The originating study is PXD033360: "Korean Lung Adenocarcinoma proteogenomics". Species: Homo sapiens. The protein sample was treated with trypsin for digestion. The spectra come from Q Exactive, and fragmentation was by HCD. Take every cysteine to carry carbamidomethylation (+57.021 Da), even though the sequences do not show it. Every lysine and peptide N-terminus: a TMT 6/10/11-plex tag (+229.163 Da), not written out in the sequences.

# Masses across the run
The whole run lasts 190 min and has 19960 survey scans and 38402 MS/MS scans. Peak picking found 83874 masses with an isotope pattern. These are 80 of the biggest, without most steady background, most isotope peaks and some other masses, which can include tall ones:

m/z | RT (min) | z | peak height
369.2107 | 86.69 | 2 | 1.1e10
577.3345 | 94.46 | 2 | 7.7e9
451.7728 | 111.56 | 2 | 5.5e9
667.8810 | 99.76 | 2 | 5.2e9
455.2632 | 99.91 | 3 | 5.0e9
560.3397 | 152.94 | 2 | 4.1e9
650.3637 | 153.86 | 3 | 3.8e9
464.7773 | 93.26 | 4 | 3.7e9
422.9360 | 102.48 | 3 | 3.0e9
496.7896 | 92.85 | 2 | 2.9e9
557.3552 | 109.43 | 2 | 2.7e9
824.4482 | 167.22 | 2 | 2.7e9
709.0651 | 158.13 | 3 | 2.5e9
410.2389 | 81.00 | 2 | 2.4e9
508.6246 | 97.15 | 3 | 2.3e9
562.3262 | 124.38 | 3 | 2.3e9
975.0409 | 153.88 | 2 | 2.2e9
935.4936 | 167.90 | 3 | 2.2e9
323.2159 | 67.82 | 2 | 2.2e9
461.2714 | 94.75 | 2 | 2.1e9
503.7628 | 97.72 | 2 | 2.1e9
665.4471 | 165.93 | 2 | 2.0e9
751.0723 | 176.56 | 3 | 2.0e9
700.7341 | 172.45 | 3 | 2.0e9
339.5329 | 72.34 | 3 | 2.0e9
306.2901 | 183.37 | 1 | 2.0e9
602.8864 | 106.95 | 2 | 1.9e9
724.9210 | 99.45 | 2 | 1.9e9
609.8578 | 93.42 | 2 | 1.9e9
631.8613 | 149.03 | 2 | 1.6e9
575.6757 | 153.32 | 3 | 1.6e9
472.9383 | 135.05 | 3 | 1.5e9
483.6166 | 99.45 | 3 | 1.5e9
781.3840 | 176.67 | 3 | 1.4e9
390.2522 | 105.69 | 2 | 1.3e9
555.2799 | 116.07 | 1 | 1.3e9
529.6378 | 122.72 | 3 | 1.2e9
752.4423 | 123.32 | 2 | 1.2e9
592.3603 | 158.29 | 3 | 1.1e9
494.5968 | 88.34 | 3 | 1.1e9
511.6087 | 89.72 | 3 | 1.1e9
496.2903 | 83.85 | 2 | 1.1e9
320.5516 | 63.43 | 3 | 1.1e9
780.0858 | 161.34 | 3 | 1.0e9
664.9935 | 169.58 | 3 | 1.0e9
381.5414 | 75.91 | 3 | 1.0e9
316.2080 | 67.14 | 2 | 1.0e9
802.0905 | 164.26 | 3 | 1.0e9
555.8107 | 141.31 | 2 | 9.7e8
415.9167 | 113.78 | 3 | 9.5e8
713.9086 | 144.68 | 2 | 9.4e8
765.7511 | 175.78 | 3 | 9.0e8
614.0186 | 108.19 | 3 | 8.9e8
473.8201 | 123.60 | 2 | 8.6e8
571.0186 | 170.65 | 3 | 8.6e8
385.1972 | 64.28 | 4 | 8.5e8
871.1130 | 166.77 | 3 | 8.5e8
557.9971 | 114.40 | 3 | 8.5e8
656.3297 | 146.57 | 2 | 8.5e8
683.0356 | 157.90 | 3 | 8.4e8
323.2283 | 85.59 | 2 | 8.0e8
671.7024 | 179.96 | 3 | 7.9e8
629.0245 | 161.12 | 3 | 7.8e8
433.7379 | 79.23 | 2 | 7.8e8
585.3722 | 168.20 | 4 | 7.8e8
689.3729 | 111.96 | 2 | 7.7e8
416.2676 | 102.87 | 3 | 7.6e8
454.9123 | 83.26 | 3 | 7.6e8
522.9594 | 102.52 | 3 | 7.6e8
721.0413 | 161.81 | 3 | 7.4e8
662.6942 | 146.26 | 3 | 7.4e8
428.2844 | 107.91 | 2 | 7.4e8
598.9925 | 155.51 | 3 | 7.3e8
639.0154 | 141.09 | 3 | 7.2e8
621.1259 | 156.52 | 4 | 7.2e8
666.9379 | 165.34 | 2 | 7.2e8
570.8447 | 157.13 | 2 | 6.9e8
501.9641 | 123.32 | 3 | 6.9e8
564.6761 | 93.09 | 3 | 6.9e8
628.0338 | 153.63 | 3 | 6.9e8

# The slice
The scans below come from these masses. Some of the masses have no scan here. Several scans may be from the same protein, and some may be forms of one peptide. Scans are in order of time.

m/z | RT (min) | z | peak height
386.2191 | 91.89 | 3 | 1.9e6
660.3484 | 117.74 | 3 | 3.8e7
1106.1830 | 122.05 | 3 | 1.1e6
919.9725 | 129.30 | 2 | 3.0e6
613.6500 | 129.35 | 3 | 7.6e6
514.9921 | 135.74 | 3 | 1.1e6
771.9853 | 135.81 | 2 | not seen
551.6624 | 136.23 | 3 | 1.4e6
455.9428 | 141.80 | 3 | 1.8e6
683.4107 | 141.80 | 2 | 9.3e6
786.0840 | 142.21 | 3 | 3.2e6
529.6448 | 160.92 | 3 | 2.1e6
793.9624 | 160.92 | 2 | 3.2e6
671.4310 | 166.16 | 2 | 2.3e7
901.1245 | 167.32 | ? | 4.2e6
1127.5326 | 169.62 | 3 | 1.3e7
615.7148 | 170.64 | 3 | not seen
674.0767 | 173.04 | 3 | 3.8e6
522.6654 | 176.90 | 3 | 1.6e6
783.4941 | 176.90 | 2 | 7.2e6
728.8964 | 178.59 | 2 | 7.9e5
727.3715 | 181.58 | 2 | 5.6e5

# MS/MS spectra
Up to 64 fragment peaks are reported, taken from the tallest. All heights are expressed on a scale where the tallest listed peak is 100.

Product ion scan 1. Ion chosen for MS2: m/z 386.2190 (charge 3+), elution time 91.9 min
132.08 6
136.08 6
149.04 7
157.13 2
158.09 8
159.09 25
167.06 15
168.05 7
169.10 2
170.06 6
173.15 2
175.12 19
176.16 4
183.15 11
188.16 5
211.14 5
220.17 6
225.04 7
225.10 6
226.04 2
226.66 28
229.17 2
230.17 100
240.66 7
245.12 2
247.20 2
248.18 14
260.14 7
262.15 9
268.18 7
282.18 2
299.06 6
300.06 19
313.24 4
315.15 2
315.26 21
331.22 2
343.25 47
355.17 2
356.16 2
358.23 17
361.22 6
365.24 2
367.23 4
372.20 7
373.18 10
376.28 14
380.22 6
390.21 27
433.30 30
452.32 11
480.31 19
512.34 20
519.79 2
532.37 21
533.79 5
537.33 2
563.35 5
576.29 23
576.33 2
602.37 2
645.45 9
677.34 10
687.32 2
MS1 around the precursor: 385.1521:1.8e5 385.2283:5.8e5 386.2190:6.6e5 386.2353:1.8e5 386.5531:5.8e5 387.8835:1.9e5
Best hit: LHTWQSR (0.99)
Peak labels:
132.08 6 unassigned
136.08 6 unassigned
149.04 7 unassigned
157.13 2 unassigned
158.09 8 y1-17
159.09 25 Imm-W
167.06 15 unassigned
168.05 7 unassigned
169.10 2 unassigned
170.06 6 unassigned
173.15 2 unassigned
175.12 19 y1
176.16 4 unassigned
183.15 11 unassigned
188.16 5 unassigned
211.14 5 unassigned
220.17 6 unassigned
225.04 7 unassigned
225.10 6 unassigned
226.04 2 unassigned
226.66 28 unassigned
229.17 2 unassigned
230.17 100 cleaved tag
240.66 7 b2^2
245.12 2 y2-17
247.20 2 unassigned
248.18 14 unassigned
260.14 7 unassigned
262.15 9 y2
268.18 7 unassigned
282.18 2 b3-18^2
299.06 6 unassigned
300.06 19 unassigned
313.24 4 unassigned
315.15 2 unassigned
315.26 21 a1
331.22 2 unassigned
343.25 47 b1
355.17 2 unassigned
356.16 2 unassigned
358.23 17 unassigned
361.22 6 unassigned
365.24 2 unassigned
367.23 4 unassigned
372.20 7 y3-18
373.18 10 y3-17
376.28 14 unassigned
380.22 6 precursor-18^3
390.21 27 y3
433.30 30 unassigned
452.32 11 a2
480.31 19 b2
512.34 20 unassigned
519.79 2 unassigned
532.37 21 unassigned
533.79 5 unassigned
537.33 2 unassigned
563.35 5 b3-18
576.29 23 y4
576.33 2 unassigned
602.37 2 unassigned
645.45 9 unassigned
677.34 10 y5
687.32 2 unassigned

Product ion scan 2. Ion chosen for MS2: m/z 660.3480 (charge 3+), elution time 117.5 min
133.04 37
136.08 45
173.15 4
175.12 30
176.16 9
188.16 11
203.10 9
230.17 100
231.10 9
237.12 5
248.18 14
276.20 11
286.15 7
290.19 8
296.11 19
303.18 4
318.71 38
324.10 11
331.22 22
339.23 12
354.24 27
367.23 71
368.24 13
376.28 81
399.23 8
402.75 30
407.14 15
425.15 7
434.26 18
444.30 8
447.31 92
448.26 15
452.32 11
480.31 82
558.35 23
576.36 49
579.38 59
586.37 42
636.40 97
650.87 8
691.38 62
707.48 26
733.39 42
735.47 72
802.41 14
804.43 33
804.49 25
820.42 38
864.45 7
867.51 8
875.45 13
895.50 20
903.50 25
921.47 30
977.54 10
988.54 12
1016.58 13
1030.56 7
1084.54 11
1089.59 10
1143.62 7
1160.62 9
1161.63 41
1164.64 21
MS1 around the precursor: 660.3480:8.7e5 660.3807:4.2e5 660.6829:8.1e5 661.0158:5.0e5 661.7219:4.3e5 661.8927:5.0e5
Best hit: HLVGVCYTEDEAK (0.99)
Peak labels:
133.04 37 Imm-C(cam)
136.08 45 Imm-Y
173.15 4 unassigned
175.12 30 unassigned
176.16 9 unassigned
188.16 11 unassigned
203.10 9 internal-TE-28
230.17 100 cleaved tag
231.10 9 internal-TE
237.12 5 unassigned
248.18 14 unassigned
276.20 11 unassigned
286.15 7 unassigned
290.19 8 b3^2
296.11 19 internal-CY-28
303.18 4 unassigned
318.71 38 b4^2
324.10 11 internal-CY
331.22 22 unassigned
339.23 12 a1
354.24 27 unassigned
367.23 71 b1
368.24 13 b5^2
376.28 81 y1
399.23 8 unassigned
402.75 30 unassigned
407.14 15 internal-CYT-18
425.15 7 internal-CYT
434.26 18 unassigned
444.30 8 unassigned
447.31 92 y2
448.26 15 b6^2
452.32 11 a2
480.31 82 b2
558.35 23 y3-18
576.36 49 y3
579.38 59 b3
586.37 42 unassigned
636.40 97 b4
650.87 8 unassigned
691.38 62 y4
707.48 26 a5
733.39 42 unassigned
735.47 72 b5
802.41 14 y5-18
804.43 33 unassigned
804.49 25 unassigned
820.42 38 y5
864.45 7 unassigned
867.51 8 a6
875.45 13 unassigned
895.50 20 b6
903.50 25 unassigned
921.47 30 y6
977.54 10 unassigned
988.54 12 unassigned
1016.58 13 unassigned
1030.56 7 unassigned
1084.54 11 y7
1089.59 10 unassigned
1143.62 7 unassigned
1160.62 9 unassigned
1161.63 41 unassigned
1164.64 21 unassigned

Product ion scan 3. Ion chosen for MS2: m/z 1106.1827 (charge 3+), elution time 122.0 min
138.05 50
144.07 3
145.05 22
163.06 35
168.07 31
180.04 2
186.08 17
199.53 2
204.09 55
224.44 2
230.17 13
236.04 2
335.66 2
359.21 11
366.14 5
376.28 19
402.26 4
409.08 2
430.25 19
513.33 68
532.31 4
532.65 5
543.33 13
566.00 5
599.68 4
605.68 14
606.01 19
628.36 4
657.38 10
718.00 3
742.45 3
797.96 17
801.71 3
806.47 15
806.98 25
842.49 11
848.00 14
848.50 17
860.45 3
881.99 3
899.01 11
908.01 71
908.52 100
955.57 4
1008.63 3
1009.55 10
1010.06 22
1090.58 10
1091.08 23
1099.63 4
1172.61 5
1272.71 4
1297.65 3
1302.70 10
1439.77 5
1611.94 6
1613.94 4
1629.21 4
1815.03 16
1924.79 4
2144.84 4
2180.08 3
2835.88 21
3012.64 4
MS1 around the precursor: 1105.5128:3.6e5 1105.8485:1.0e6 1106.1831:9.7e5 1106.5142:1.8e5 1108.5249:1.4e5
Best hit: EAIN(HexNAc2Hex8)ITLDHK picked at isotope +2 (0.90)
Peak labels:
138.05 50 HexNAc fragment oxonium
144.07 3 HexNAc fragment oxonium
145.05 22 unassigned
163.06 35 unassigned
168.07 31 HexNAc-2H2O oxonium
180.04 2 unassigned
186.08 17 HexNAc-H2O oxonium
199.53 2 unassigned
204.09 55 HexNAc oxonium
224.44 2 unassigned
230.17 13 cleaved tag
236.04 2 unassigned
335.66 2 unassigned
359.21 11 b1
366.14 5 HexHexNAc oxonium
376.28 19 y1
402.26 4 a2
409.08 2 unassigned
430.25 19 b2
513.33 68 y2
532.31 4 unassigned
532.65 5 unassigned
543.33 13 b3
566.00 5 unassigned
599.68 4 unassigned
605.68 14 Y1^3
606.01 19 Y1^3 isotope
628.36 4 y3
657.38 10 b4
718.00 3 unassigned
742.45 3 unassigned
797.96 17 unassigned
801.71 3 unassigned
806.47 15 Y0^2
806.98 25 Y0^2 isotope
842.49 11 y5
848.00 14 unassigned
848.50 17 unassigned
860.45 3 unassigned
881.99 3 unassigned
899.01 11 unassigned
908.01 71 Y1^2
908.52 100 Y1^2 isotope
955.57 4 y6
1008.63 3 unassigned
1009.55 10 Y2^2
1010.06 22 Y2^2 isotope
1090.58 10 Y3^2
1091.08 23 Y3^2 isotope
1099.63 4 b8
1172.61 5 unassigned
1272.71 4 unassigned
1297.65 3 unassigned
1302.70 10 unassigned
1439.77 5 unassigned
1611.94 6 Y0
1613.94 4 unassigned
1629.21 4 unassigned
1815.03 16 Y1
1924.79 4 unassigned
2144.84 4 unassigned
2180.08 3 unassigned
2835.88 21 unassigned
3012.64 4 unassigned

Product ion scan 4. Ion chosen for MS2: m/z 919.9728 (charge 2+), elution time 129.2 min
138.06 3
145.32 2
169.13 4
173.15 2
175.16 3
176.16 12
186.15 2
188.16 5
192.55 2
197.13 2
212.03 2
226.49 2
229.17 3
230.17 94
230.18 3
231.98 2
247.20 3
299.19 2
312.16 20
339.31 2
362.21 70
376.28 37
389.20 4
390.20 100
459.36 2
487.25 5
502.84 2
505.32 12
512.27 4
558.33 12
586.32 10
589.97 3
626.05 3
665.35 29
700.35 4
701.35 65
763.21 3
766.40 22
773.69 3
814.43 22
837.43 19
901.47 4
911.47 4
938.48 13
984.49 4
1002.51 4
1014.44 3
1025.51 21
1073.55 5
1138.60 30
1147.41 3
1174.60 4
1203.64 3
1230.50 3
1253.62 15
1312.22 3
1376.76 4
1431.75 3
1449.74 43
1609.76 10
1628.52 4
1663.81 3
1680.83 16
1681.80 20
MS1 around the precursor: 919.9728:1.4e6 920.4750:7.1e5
Best hit: CPVDLSTATCEK (0.99)
Peak labels:
138.06 3 unassigned
145.32 2 unassigned
169.13 4 internal-PV-28
173.15 2 unassigned
175.16 3 unassigned
176.16 12 unassigned
186.15 2 unassigned
188.16 5 unassigned
192.55 2 unassigned
197.13 2 internal-PV
212.03 2 unassigned
226.49 2 unassigned
229.17 3 unassigned
230.17 94 cleaved tag
230.18 3 unassigned
231.98 2 unassigned
247.20 3 unassigned
299.19 2 unassigned
312.16 20 internal-PVD
339.31 2 unassigned
362.21 70 a1
376.28 37 y1
389.20 4 unassigned
390.20 100 b1
459.36 2 unassigned
487.25 5 b2
502.84 2 unassigned
505.32 12 y2
512.27 4 internal-PVDLS
558.33 12 a3
586.32 10 b3
589.97 3 unassigned
626.05 3 unassigned
665.35 29 y3
700.35 4 unassigned
701.35 65 b4
763.21 3 unassigned
766.40 22 y4
773.69 3 unassigned
814.43 22 b5
837.43 19 y5
901.47 4 b6
911.47 4 unassigned
938.48 13 y6
984.49 4 b7-18
1002.51 4 b7
1014.44 3 unassigned
1025.51 21 y7
1073.55 5 b8
1138.60 30 y8
1147.41 3 unassigned
1174.60 4 b9
1203.64 3 unassigned
1230.50 3 unassigned
1253.62 15 y9
1312.22 3 unassigned
1376.76 4 unassigned
1431.75 3 y11-18
1449.74 43 y11
1609.76 10 unassigned
1628.52 4 unassigned
1663.81 3 unassigned
1680.83 16 unassigned
1681.80 20 unassigned

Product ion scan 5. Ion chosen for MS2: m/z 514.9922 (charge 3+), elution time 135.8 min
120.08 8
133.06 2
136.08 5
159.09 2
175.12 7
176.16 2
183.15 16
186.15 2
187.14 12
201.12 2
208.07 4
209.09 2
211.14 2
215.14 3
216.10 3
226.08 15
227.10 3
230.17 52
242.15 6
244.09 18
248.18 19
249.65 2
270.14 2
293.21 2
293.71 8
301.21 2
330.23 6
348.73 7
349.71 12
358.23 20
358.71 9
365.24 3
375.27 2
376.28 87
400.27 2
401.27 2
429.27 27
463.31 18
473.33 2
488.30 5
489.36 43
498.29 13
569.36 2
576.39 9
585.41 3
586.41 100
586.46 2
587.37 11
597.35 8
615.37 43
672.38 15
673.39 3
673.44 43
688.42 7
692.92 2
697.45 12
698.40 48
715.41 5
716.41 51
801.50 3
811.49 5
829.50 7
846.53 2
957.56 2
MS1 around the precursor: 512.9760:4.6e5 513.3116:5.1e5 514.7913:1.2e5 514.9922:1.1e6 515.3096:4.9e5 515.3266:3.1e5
Best hit: QASVTLQPLK (0.99)
Peak labels:
120.08 8 unassigned
133.06 2 unassigned
136.08 5 unassigned
159.09 2 unassigned
175.12 7 unassigned
176.16 2 unassigned
183.15 16 internal-PL-28
186.15 2 unassigned
187.14 12 internal-TL-28
201.12 2 internal-VT
208.07 4 unassigned
209.09 2 unassigned
211.14 2 internal-PL
215.14 3 internal-TL
216.10 3 unassigned
226.08 15 unassigned
227.10 3 unassigned
230.17 52 cleaved tag
242.15 6 internal-LQ
244.09 18 unassigned
248.18 19 unassigned
249.65 2 unassigned
270.14 2 unassigned
293.21 2 unassigned
293.71 8 y3^2
301.21 2 unassigned
330.23 6 a1
348.73 7 unassigned
349.71 12 unassigned
358.23 20 b1
358.71 9 unassigned
365.24 3 unassigned
375.27 2 unassigned
376.28 87 y1
400.27 2 unassigned
401.27 2 a2
429.27 27 b2
463.31 18 unassigned
473.33 2 unassigned
488.30 5 a3
489.36 43 y2
498.29 13 b3-18
569.36 2 unassigned
576.39 9 unassigned
585.41 3 unassigned
586.41 100 y3
586.46 2 unassigned
587.37 11 a4
597.35 8 b4-18
615.37 43 b4
672.38 15 unassigned
673.39 3 unassigned
673.44 43 unassigned
688.42 7 a5
692.92 2 unassigned
697.45 12 y4-17
698.40 48 b5-18
715.41 5 unassigned
716.41 51 b5
801.50 3 a6
811.49 5 b6-18
829.50 7 b6
846.53 2 unassigned
957.56 2 b7

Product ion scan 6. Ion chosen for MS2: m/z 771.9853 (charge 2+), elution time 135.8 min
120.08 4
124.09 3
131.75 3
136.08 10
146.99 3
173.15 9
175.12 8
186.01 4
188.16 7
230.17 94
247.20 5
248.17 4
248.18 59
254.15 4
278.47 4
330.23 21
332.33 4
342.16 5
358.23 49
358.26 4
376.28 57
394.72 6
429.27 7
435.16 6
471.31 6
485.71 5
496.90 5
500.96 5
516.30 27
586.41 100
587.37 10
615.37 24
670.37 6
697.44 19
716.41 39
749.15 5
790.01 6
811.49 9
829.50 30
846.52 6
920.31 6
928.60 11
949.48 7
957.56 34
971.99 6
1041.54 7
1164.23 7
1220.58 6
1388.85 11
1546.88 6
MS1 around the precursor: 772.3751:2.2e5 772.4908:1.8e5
The same neutral mass as scan 5, at another charge and at about the same time. The peaks in common include scan 5's b1, b2, b4, b5, b6, b7, y1 and y3.
Best hit: QASVTLQPLK (0.99)
Peak labels:
120.08 4 unassigned
124.09 3 unassigned
131.75 3 unassigned
136.08 10 unassigned
146.99 3 unassigned
173.15 9 unassigned
175.12 8 unassigned
186.01 4 unassigned
188.16 7 unassigned
230.17 94 cleaved tag
247.20 5 unassigned
248.17 4 unassigned
248.18 59 unassigned
254.15 4 unassigned
278.47 4 unassigned
330.23 21 a1
332.33 4 unassigned
342.16 5 unassigned
358.23 49 b1
358.26 4 y1-18
376.28 57 y1
394.72 6 unassigned
429.27 7 b2
435.16 6 unassigned
471.31 6 unassigned
485.71 5 unassigned
496.90 5 unassigned
500.96 5 unassigned
516.30 27 b3
586.41 100 y3
587.37 10 a4
615.37 24 b4
670.37 6 unassigned
697.44 19 y4-17
716.41 39 b5
749.15 5 unassigned
790.01 6 unassigned
811.49 9 b6-18
829.50 30 b6
846.52 6 unassigned
920.31 6 unassigned
928.60 11 y6
949.48 7 unassigned
957.56 34 b7
971.99 6 unassigned
1041.54 7 unassigned
1164.23 7 unassigned
1220.58 6 unassigned
1388.85 11 unassigned
1546.88 6 unassigned

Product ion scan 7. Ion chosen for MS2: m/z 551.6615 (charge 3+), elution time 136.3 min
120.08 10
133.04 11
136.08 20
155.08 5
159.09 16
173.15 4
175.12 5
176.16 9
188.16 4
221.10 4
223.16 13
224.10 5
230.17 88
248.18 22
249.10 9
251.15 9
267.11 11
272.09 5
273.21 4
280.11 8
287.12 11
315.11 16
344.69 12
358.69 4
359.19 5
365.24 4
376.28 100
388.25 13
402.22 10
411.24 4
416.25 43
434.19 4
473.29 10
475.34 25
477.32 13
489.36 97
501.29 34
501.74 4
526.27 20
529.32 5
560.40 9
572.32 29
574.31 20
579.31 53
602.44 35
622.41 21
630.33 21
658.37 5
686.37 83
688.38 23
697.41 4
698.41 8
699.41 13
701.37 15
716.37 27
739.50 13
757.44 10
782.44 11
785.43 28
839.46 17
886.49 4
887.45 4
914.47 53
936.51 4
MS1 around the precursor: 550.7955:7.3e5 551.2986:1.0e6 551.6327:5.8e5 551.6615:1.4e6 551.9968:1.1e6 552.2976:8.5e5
Best hit: DGVANVEHILK (0.99)
Peak labels:
120.08 10 unassigned
133.04 11 unassigned
136.08 20 unassigned
155.08 5 unassigned
159.09 16 unassigned
173.15 4 unassigned
175.12 5 unassigned
176.16 9 unassigned
188.16 4 unassigned
221.10 4 unassigned
223.16 13 internal-HI-28
224.10 5 unassigned
230.17 88 cleaved tag
248.18 22 unassigned
249.10 9 internal-EH-18
251.15 9 internal-HI
267.11 11 internal-EH
272.09 5 unassigned
273.21 4 unassigned
280.11 8 unassigned
287.12 11 unassigned
315.11 16 unassigned
344.69 12 unassigned
358.69 4 unassigned
359.19 5 unassigned
365.24 4 unassigned
376.28 100 y1
388.25 13 unassigned
402.22 10 b2
411.24 4 unassigned
416.25 43 unassigned
434.19 4 unassigned
473.29 10 a3
475.34 25 unassigned
477.32 13 unassigned
489.36 97 y2
501.29 34 b3
501.74 4 unassigned
526.27 20 b8^2
529.32 5 unassigned
560.40 9 unassigned
572.32 29 b4
574.31 20 b9-17^2
579.31 53 unassigned
602.44 35 y3
622.41 21 unassigned
630.33 21 unassigned
658.37 5 a5
686.37 83 b5
688.38 23 unassigned
697.41 4 unassigned
698.41 8 unassigned
699.41 13 unassigned
701.37 15 unassigned
716.37 27 unassigned
739.50 13 y4
757.44 10 a6
782.44 11 unassigned
785.43 28 b6
839.46 17 unassigned
886.49 4 a7
887.45 4 unassigned
914.47 53 b7
936.51 4 unassigned

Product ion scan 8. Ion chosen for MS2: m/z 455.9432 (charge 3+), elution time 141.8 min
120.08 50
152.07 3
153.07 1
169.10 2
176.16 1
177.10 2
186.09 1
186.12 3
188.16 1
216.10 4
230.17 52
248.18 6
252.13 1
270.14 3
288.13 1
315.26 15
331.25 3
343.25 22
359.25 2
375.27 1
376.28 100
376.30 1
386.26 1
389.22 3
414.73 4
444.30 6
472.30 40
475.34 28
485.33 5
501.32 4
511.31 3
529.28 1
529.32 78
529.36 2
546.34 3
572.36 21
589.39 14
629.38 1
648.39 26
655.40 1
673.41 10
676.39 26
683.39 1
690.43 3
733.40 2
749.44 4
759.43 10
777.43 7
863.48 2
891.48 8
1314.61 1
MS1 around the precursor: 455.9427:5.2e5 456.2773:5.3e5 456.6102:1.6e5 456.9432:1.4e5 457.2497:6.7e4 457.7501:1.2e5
Best hit: IEGFTNVK (0.99)
Peak labels:
120.08 50 Imm-F
152.07 3 unassigned
153.07 1 unassigned
169.10 2 unassigned
176.16 1 unassigned
177.10 2 unassigned
186.09 1 unassigned
186.12 3 unassigned
188.16 1 unassigned
216.10 4 internal-TN
230.17 52 cleaved tag
248.18 6 unassigned
252.13 1 unassigned
270.14 3 unassigned
288.13 1 unassigned
315.26 15 a1
331.25 3 unassigned
343.25 22 b1
359.25 2 y1-17
375.27 1 unassigned
376.28 100 y1
376.30 1 unassigned
386.26 1 unassigned
389.22 3 unassigned
414.73 4 unassigned
444.30 6 a2
472.30 40 b2
475.34 28 y2
485.33 5 unassigned
501.32 4 a3
511.31 3 b3-18
529.28 1 unassigned
529.32 78 b3
529.36 2 unassigned
546.34 3 unassigned
572.36 21 y3-17
589.39 14 y3
629.38 1 unassigned
648.39 26 a4
655.40 1 unassigned
673.41 10 y4-17
676.39 26 b4
683.39 1 unassigned
690.43 3 y4
733.40 2 unassigned
749.44 4 a5
759.43 10 b5-18
777.43 7 b5
863.48 2 a6
891.48 8 b6
1314.61 1 unassigned

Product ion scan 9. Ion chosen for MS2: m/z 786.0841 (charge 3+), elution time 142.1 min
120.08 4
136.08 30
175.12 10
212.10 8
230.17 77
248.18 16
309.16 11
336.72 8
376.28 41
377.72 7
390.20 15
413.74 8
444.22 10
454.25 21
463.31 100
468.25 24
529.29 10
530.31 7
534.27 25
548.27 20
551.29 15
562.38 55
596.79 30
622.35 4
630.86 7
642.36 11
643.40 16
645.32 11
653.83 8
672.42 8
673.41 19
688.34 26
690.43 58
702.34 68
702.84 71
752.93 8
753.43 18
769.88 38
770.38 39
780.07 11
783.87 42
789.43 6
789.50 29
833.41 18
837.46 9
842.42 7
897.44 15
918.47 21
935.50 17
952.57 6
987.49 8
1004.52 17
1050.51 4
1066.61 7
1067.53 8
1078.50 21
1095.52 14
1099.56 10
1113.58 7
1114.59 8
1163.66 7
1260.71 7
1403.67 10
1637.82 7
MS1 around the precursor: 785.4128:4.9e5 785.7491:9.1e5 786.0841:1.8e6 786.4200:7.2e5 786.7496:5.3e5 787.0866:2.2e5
Best hit: CLRFECPPNYVQVSK picked at isotope +1 (0.99)
Peak labels:
120.08 4 Imm-F
136.08 30 Imm-Y
175.12 10 unassigned
212.10 8 internal-PN
230.17 77 cleaved tag
248.18 16 unassigned
309.16 11 internal-PPN
336.72 8 y4-18^2
376.28 41 y1
377.72 7 unassigned
390.20 15 b1
413.74 8 unassigned
444.22 10 unassigned
454.25 21 unassigned
463.31 100 y2
468.25 24 b5^2
529.29 10 unassigned
530.31 7 unassigned
534.27 25 unassigned
548.27 20 b6^2
551.29 15 unassigned
562.38 55 y3
596.79 30 b7^2
622.35 4 y9-17^2
630.86 7 y9^2
642.36 11 b3-17
643.40 16 unassigned
645.32 11 b8^2
653.83 8 unassigned
672.42 8 y4-18
673.41 19 y4-17
688.34 26 unassigned
690.43 58 y4
702.34 68 b9^2
702.84 71 b9^2 isotope
752.93 8 unassigned
753.43 18 unassigned
769.88 38 unassigned
770.38 39 unassigned
780.07 11 precursor-17^3
783.87 42 b10^2
789.43 6 b4-17
789.50 29 y5
833.41 18 b11^2
837.46 9 unassigned
842.42 7 unassigned
897.44 15 b12^2
918.47 21 b5-17
935.50 17 b5
952.57 6 y6
987.49 8 unassigned
1004.52 17 unassigned
1050.51 4 unassigned
1066.61 7 y7
1067.53 8 a6
1078.50 21 b6-17
1095.52 14 b6
1099.56 10 unassigned
1113.58 7 unassigned
1114.59 8 unassigned
1163.66 7 y8
1260.71 7 y9
1403.67 10 b9
1637.82 7 unassigned

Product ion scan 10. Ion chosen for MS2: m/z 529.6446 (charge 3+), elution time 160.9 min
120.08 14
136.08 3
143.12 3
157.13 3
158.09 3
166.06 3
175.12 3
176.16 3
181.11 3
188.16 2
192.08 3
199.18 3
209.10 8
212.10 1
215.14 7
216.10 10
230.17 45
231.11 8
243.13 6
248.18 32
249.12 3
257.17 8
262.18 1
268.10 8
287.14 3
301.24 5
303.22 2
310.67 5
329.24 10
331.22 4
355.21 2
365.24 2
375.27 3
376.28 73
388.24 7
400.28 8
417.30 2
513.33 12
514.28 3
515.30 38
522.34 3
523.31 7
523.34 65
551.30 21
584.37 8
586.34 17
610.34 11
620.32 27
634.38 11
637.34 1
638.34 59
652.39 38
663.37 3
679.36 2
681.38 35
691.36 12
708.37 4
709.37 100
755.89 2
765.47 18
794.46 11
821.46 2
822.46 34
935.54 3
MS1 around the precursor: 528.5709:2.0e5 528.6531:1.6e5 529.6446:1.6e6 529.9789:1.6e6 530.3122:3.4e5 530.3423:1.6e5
Best hit: TGYSAILEFK (0.99)
Peak labels:
120.08 14 Imm-F
136.08 3 Imm-Y
143.12 3 unassigned
157.13 3 unassigned
158.09 3 unassigned
166.06 3 unassigned
175.12 3 unassigned
176.16 3 unassigned
181.11 3 unassigned
188.16 2 unassigned
192.08 3 unassigned
199.18 3 unassigned
209.10 8 unassigned
212.10 1 unassigned
215.14 7 internal-LE-28
216.10 10 unassigned
230.17 45 cleaved tag
231.11 8 unassigned
243.13 6 internal-LE
248.18 32 unassigned
249.12 3 unassigned
257.17 8 unassigned
262.18 1 y2^2
268.10 8 unassigned
287.14 3 unassigned
301.24 5 unassigned
303.22 2 a1
310.67 5 unassigned
329.24 10 unassigned
331.22 4 b1
355.21 2 unassigned
365.24 2 unassigned
375.27 3 unassigned
376.28 73 y1
388.24 7 b2
400.28 8 unassigned
417.30 2 unassigned
513.33 12 unassigned
514.28 3 unassigned
515.30 38 unassigned
522.34 3 unassigned
523.31 7 a3
523.34 65 y2
551.30 21 b3
584.37 8 unassigned
586.34 17 unassigned
610.34 11 a4
620.32 27 b4-18
634.38 11 y3-18
637.34 1 unassigned
638.34 59 b4
652.39 38 y3
663.37 3 unassigned
679.36 2 unassigned
681.38 35 a5
691.36 12 b5-18
708.37 4 unassigned
709.37 100 b5
755.89 2 unassigned
765.47 18 y4
794.46 11 a6
821.46 2 unassigned
822.46 34 b6
935.54 3 b7

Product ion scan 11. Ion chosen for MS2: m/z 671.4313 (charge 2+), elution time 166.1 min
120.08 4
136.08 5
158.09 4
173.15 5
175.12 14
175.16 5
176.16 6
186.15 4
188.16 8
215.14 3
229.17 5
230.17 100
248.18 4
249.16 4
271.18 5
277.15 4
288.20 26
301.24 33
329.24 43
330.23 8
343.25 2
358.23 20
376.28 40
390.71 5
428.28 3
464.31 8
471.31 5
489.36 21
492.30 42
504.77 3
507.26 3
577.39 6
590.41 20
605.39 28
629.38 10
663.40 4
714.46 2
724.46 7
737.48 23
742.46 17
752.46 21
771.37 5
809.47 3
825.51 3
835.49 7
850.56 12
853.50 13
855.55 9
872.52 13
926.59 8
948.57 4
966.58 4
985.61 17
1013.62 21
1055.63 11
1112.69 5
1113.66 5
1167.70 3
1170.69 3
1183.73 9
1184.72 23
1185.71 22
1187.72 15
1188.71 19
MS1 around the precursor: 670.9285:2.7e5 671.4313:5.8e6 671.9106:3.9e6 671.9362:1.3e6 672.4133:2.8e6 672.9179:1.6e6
Best hit: VYLFTIK (0.99)
Peak labels:
120.08 4 Imm-F
136.08 5 Imm-Y
158.09 4 unassigned
173.15 5 unassigned
175.12 14 unassigned
175.16 5 unassigned
176.16 6 unassigned
186.15 4 unassigned
188.16 8 unassigned
215.14 3 internal-TI
229.17 5 unassigned
230.17 100 cleaved tag
248.18 4 unassigned
249.16 4 internal-YL-28
271.18 5 unassigned
277.15 4 internal-YL
288.20 26 unassigned
301.24 33 a1
329.24 43 b1
330.23 8 unassigned
343.25 2 unassigned
358.23 20 unassigned
376.28 40 y1
390.71 5 unassigned
428.28 3 unassigned
464.31 8 a2
471.31 5 unassigned
489.36 21 y2
492.30 42 b2
504.77 3 unassigned
507.26 3 unassigned
577.39 6 a3
590.41 20 y3
605.39 28 b3
629.38 10 unassigned
663.40 4 unassigned
714.46 2 unassigned
724.46 7 a4
737.48 23 y4
742.46 17 unassigned
752.46 21 b4
771.37 5 unassigned
809.47 3 unassigned
825.51 3 a5
835.49 7 b5-18
850.56 12 y5
853.50 13 b5
855.55 9 unassigned
872.52 13 unassigned
926.59 8 unassigned
948.57 4 b6-18
966.58 4 b6
985.61 17 unassigned
1013.62 21 y6
1055.63 11 unassigned
1112.69 5 unassigned
1113.66 5 unassigned
1167.70 3 unassigned
1170.69 3 unassigned
1183.73 9 unassigned
1184.72 23 unassigned
1185.71 22 unassigned
1187.72 15 unassigned
1188.71 19 unassigned

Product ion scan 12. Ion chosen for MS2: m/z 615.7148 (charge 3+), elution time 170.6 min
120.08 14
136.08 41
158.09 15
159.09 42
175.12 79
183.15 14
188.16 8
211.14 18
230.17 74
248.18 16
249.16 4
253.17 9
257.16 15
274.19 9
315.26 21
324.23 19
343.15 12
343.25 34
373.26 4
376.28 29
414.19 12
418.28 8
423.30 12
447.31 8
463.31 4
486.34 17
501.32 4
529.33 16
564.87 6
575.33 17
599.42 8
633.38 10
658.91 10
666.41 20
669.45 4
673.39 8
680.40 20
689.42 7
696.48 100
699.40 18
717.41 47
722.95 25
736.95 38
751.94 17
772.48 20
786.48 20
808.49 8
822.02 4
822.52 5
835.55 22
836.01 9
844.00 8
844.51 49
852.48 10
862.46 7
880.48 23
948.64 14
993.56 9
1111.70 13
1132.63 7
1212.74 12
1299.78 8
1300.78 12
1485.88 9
Best hit: LWSTYLRPLLVVR (0.99)
Peak labels:
120.08 14 unassigned
136.08 41 Imm-Y
158.09 15 y1-17
159.09 42 Imm-W
175.12 79 y1
183.15 14 internal-PL-28
188.16 8 unassigned
211.14 18 internal-PL
230.17 74 cleaved tag
248.18 16 unassigned
249.16 4 unassigned
253.17 9 unassigned
257.16 15 y2-17
274.19 9 y2
315.26 21 a1
324.23 19 internal-PLL
343.15 12 unassigned
343.25 34 b1
373.26 4 y3
376.28 29 unassigned
414.19 12 unassigned
418.28 8 y7-17^2
423.30 12 internal-PLLV
447.31 8 unassigned
463.31 4 unassigned
486.34 17 y4
501.32 4 unassigned
529.33 16 b2
564.87 6 y9^2
575.33 17 b7^2
599.42 8 y5
633.38 10 unassigned
658.91 10 y11^2
666.41 20 unassigned
669.45 4 unassigned
673.39 8 unassigned
680.40 20 b9^2
689.42 7 a4
696.48 100 y6
699.40 18 b4-18
717.41 47 b4
722.95 25 unassigned
736.95 38 b10^2
751.94 17 y12^2
772.48 20 unassigned
786.48 20 b11^2
808.49 8 unassigned
822.02 4 unassigned
822.52 5 unassigned
835.55 22 y7-17
836.01 9 b12^2
844.00 8 unassigned
844.51 49 unassigned
852.48 10 a5
862.46 7 b5-18
880.48 23 b5
948.64 14 y8-17
993.56 9 b6
1111.70 13 y9-17
1132.63 7 b7-17
1212.74 12 y10-17
1299.78 8 y11-17
1300.78 12 y11-17 isotope
1485.88 9 unassigned

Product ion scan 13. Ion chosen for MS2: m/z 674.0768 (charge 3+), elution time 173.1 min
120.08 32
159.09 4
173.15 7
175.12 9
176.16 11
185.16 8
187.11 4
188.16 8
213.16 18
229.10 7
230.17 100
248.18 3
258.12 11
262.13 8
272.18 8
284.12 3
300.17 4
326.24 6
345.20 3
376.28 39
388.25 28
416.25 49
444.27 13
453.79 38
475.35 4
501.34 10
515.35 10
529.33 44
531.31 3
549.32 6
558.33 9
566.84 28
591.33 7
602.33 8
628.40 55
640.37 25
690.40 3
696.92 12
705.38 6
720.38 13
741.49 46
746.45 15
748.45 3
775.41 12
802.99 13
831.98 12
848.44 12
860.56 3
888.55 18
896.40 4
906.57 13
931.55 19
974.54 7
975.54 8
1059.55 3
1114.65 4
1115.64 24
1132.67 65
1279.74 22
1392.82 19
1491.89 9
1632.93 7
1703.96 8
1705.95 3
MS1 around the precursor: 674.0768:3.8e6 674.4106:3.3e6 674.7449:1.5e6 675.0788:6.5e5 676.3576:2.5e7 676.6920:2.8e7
Best hit: WIVLFPEGGFLRK (0.99)
Peak labels:
120.08 32 Imm-F
159.09 4 Imm-W
173.15 7 unassigned
175.12 9 unassigned
176.16 11 unassigned
185.16 8 internal-IV-28
187.11 4 unassigned
188.16 8 unassigned
213.16 18 internal-IV
229.10 7 unassigned
230.17 100 cleaved tag
248.18 3 unassigned
258.12 11 unassigned
262.13 8 unassigned
272.18 8 unassigned
284.12 3 internal-PEG
300.17 4 unassigned
326.24 6 internal-IVL
345.20 3 unassigned
376.28 39 y1
388.25 28 a1
416.25 49 b1
444.27 13 unassigned
453.79 38 y6^2
475.35 4 unassigned
501.34 10 a2
515.35 10 y2-17
529.33 44 b2
531.31 3 unassigned
549.32 6 unassigned
558.33 9 y8-17^2
566.84 28 y8^2
591.33 7 unassigned
602.33 8 unassigned
628.40 55 b3
640.37 25 y9^2
690.40 3 unassigned
696.92 12 y10^2
705.38 6 unassigned
720.38 13 unassigned
741.49 46 b4
746.45 15 y11^2
748.45 3 unassigned
775.41 12 unassigned
802.99 13 y12^2
831.98 12 unassigned
848.44 12 unassigned
860.56 3 a5
888.55 18 b5
896.40 4 unassigned
906.57 13 y6
931.55 19 unassigned
974.54 7 unassigned
975.54 8 unassigned
1059.55 3 unassigned
1114.65 4 b7
1115.64 24 y8-17
1132.67 65 y8
1279.74 22 y9
1392.82 19 y10
1491.89 9 y11
1632.93 7 unassigned
1703.96 8 unassigned
1705.95 3 unassigned

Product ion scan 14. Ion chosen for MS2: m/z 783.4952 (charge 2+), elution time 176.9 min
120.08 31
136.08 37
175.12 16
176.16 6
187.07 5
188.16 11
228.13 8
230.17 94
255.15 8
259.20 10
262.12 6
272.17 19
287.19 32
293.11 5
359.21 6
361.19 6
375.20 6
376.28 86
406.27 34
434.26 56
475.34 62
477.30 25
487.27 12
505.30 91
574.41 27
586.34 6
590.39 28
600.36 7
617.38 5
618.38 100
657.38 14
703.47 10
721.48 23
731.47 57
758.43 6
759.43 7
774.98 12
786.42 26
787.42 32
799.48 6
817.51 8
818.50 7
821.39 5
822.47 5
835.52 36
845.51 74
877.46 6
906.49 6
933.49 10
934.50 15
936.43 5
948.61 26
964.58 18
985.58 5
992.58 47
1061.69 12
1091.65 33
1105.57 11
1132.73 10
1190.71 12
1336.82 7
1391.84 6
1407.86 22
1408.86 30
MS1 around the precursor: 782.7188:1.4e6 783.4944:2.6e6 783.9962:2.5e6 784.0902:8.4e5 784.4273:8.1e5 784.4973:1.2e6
Best hit: GFALLNFVVK (0.99)
Peak labels:
120.08 31 Imm-F
136.08 37 unassigned
175.12 16 unassigned
176.16 6 unassigned
187.07 5 unassigned
188.16 11 unassigned
228.13 8 internal-LN
230.17 94 cleaved tag
255.15 8 unassigned
259.20 10 a1
262.12 6 internal-NF
272.17 19 unassigned
287.19 32 b1
293.11 5 unassigned
359.21 6 unassigned
361.19 6 internal-NFV
375.20 6 internal-LNF
376.28 86 y1
406.27 34 a2
434.26 56 b2
475.34 62 y2
477.30 25 a3
487.27 12 unassigned
505.30 91 b3
574.41 27 y3
586.34 6 unassigned
590.39 28 a4
600.36 7 unassigned
617.38 5 unassigned
618.38 100 b4
657.38 14 unassigned
703.47 10 y4-18
721.48 23 y4
731.47 57 b5
758.43 6 unassigned
759.43 7 unassigned
774.98 12 precursor-17^2
786.42 26 unassigned
787.42 32 unassigned
799.48 6 unassigned
817.51 8 a6
818.50 7 y5-17
821.39 5 unassigned
822.47 5 unassigned
835.52 36 y5
845.51 74 b6
877.46 6 unassigned
906.49 6 unassigned
933.49 10 unassigned
934.50 15 unassigned
936.43 5 unassigned
948.61 26 y6
964.58 18 a7
985.58 5 unassigned
992.58 47 b7
1061.69 12 y7
1091.65 33 b8
1105.57 11 unassigned
1132.73 10 y8
1190.71 12 b9
1336.82 7 unassigned
1391.84 6 unassigned
1407.86 22 unassigned
1408.86 30 unassigned
Probably co-isolated: NLEAYGLDPYSVAAILQQR, charge 3, m/z 784.09; its peaks: y1 175.12, b3 586.34, b4 657.38, y7 799.48, b6 877.46, y9 985.58, b8 1105.57

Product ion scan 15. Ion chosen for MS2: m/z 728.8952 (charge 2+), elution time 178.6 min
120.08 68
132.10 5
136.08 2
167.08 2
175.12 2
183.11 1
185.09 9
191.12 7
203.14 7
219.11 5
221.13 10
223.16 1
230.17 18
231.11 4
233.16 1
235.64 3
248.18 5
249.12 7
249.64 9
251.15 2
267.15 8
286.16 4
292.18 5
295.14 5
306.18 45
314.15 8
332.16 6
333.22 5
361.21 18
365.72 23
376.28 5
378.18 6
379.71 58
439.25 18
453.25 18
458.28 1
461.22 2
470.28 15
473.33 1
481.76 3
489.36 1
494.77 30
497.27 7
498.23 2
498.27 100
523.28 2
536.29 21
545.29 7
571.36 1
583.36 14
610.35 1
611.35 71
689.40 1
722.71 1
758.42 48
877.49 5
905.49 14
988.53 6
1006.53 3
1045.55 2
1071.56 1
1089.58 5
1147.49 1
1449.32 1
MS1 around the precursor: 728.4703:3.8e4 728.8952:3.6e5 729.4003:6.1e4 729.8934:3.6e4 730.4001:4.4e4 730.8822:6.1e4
Best hit: MHIFFTTFAL (0.99)
Peak labels:
120.08 68 Imm-F
132.10 5 y1
136.08 2 unassigned
167.08 2 unassigned
175.12 2 unassigned
183.11 1 unassigned
185.09 9 unassigned
191.12 7 internal-FA-28
203.14 7 y2
219.11 5 internal-FA
221.13 10 internal-FT-28
223.16 1 internal-HI-28
230.17 18 cleaved tag
231.11 4 internal-FT-18
233.16 1 unassigned
235.64 3 unassigned
248.18 5 unassigned
249.12 7 internal-FT
249.64 9 unassigned
251.15 2 internal-HI
267.15 8 internal-FF-28
286.16 4 unassigned
292.18 5 unassigned
295.14 5 internal-FF
306.18 45 unassigned
314.15 8 unassigned
332.16 6 unassigned
333.22 5 a1
361.21 18 b1
365.72 23 unassigned
376.28 5 unassigned
378.18 6 unassigned
379.71 58 unassigned
439.25 18 unassigned
453.25 18 b5^2
458.28 1 unassigned
461.22 2 unassigned
470.28 15 a2
473.33 1 unassigned
481.76 3 unassigned
489.36 1 unassigned
494.77 30 b6-18^2
497.27 7 unassigned
498.23 2 unassigned
498.27 100 b2
523.28 2 unassigned
536.29 21 unassigned
545.29 7 b7-18^2
571.36 1 unassigned
583.36 14 a3
610.35 1 unassigned
611.35 71 b3
689.40 1 unassigned
722.71 1 unassigned
758.42 48 b4
877.49 5 a5
905.49 14 b5
988.53 6 b6-18
1006.53 3 b6
1045.55 2 unassigned
1071.56 1 unassigned
1089.58 5 b7-18
1147.49 1 unassigned
1449.32 1 unassigned

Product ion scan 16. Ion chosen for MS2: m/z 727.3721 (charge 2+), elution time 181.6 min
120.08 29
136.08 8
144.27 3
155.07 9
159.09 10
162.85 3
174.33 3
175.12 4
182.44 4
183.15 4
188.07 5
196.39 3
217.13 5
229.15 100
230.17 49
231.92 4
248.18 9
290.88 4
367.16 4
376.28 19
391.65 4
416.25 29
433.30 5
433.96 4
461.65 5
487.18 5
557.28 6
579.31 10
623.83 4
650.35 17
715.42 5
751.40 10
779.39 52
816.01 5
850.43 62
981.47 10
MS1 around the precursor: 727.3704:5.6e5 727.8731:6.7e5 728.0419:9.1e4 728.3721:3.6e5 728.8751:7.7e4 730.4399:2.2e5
Best hit: WYAEAMPFPL (0.99)
Peak labels:
120.08 29 Imm-F
136.08 8 Imm-Y
144.27 3 unassigned
155.07 9 unassigned
159.09 10 Imm-W
162.85 3 unassigned
174.33 3 unassigned
175.12 4 unassigned
182.44 4 unassigned
183.15 4 unassigned
188.07 5 unassigned
196.39 3 unassigned
217.13 5 unassigned
229.15 100 y2
230.17 49 cleaved tag
231.92 4 unassigned
248.18 9 unassigned
290.88 4 unassigned
367.16 4 unassigned
376.28 19 unassigned
391.65 4 unassigned
416.25 29 b1
433.30 5 unassigned
433.96 4 unassigned
461.65 5 unassigned
487.18 5 unassigned
557.28 6 unassigned
579.31 10 b2
623.83 4 unassigned
650.35 17 b3
715.42 5 unassigned
751.40 10 a4
779.39 52 b4
816.01 5 unassigned
850.43 62 b5
981.47 10 b6

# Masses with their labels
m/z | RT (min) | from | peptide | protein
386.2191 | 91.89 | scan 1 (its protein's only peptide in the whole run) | LHTWQSR | GTF2H1 (rests on one peptide)
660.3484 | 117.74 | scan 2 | HLVGVCYTEDEAK | CYC1
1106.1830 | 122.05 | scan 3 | EAIN(HexNAc2Hex8)ITLDHK picked at isotope +2 | PLOD2
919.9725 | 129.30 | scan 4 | CPVDLSTATCEK | ITGA2
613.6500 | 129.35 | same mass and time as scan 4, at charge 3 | CPVDLSTATCEK | ITGA2
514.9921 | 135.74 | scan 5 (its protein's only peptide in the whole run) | QASVTLQPLK | RPP38 (rests on one peptide)
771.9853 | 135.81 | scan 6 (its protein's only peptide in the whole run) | QASVTLQPLK | RPP38 (rests on one peptide)
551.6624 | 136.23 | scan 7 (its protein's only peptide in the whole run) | DGVANVEHILK | NT5C3A (rests on one peptide)
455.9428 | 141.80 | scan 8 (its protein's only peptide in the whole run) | IEGFTNVK | GIPC1 (rests on one peptide)
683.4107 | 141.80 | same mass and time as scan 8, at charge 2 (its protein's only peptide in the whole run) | IEGFTNVK | GIPC1 (rests on one peptide)
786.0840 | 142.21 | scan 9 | CLRFECPPNYVQVSK picked at isotope +1 | FBLN2
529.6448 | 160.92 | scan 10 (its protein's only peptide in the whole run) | TGYSAILEFK | OSBPL8 (rests on one peptide)
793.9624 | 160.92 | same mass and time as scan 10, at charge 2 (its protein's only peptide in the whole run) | TGYSAILEFK | OSBPL8 (rests on one peptide)
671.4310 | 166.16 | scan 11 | VYLFTIK | ITGA2
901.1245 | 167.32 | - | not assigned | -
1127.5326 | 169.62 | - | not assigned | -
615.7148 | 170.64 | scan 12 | LWSTYLRPLLVVR | QPCTL
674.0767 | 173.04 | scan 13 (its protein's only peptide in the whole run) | WIVLFPEGGFLRK | LPGAT1 (rests on one peptide)
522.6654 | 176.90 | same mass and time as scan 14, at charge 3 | GFALLNFVVK | PLOD2
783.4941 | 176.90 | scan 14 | GFALLNFVVK | PLOD2
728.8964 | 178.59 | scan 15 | MHIFFTTFAL | FBLN2
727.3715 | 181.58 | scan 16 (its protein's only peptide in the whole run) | WYAEAMPFPL | MTX1 (rests on one peptide)

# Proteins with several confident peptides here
- Scans 3 and 14: 2 peptides of Procollagen-lysine,2-oxoglutarate 5-dioxygenase 2 (PLOD2, O00469). These scans cover residues 206-215 and 645-654 of its 737 residues.
- Scans 4 and 11: 2 peptides of Integrin alpha-2 (ITGA2, P17301). These scans cover residues 83-94 and 527-533 of its 1181 residues.
- Scans 9 and 15: 2 peptides of Fibulin-2 (FBLN2, P98095). These scans cover residues 1051-1065 and 1175-1184 of its 1184 residues.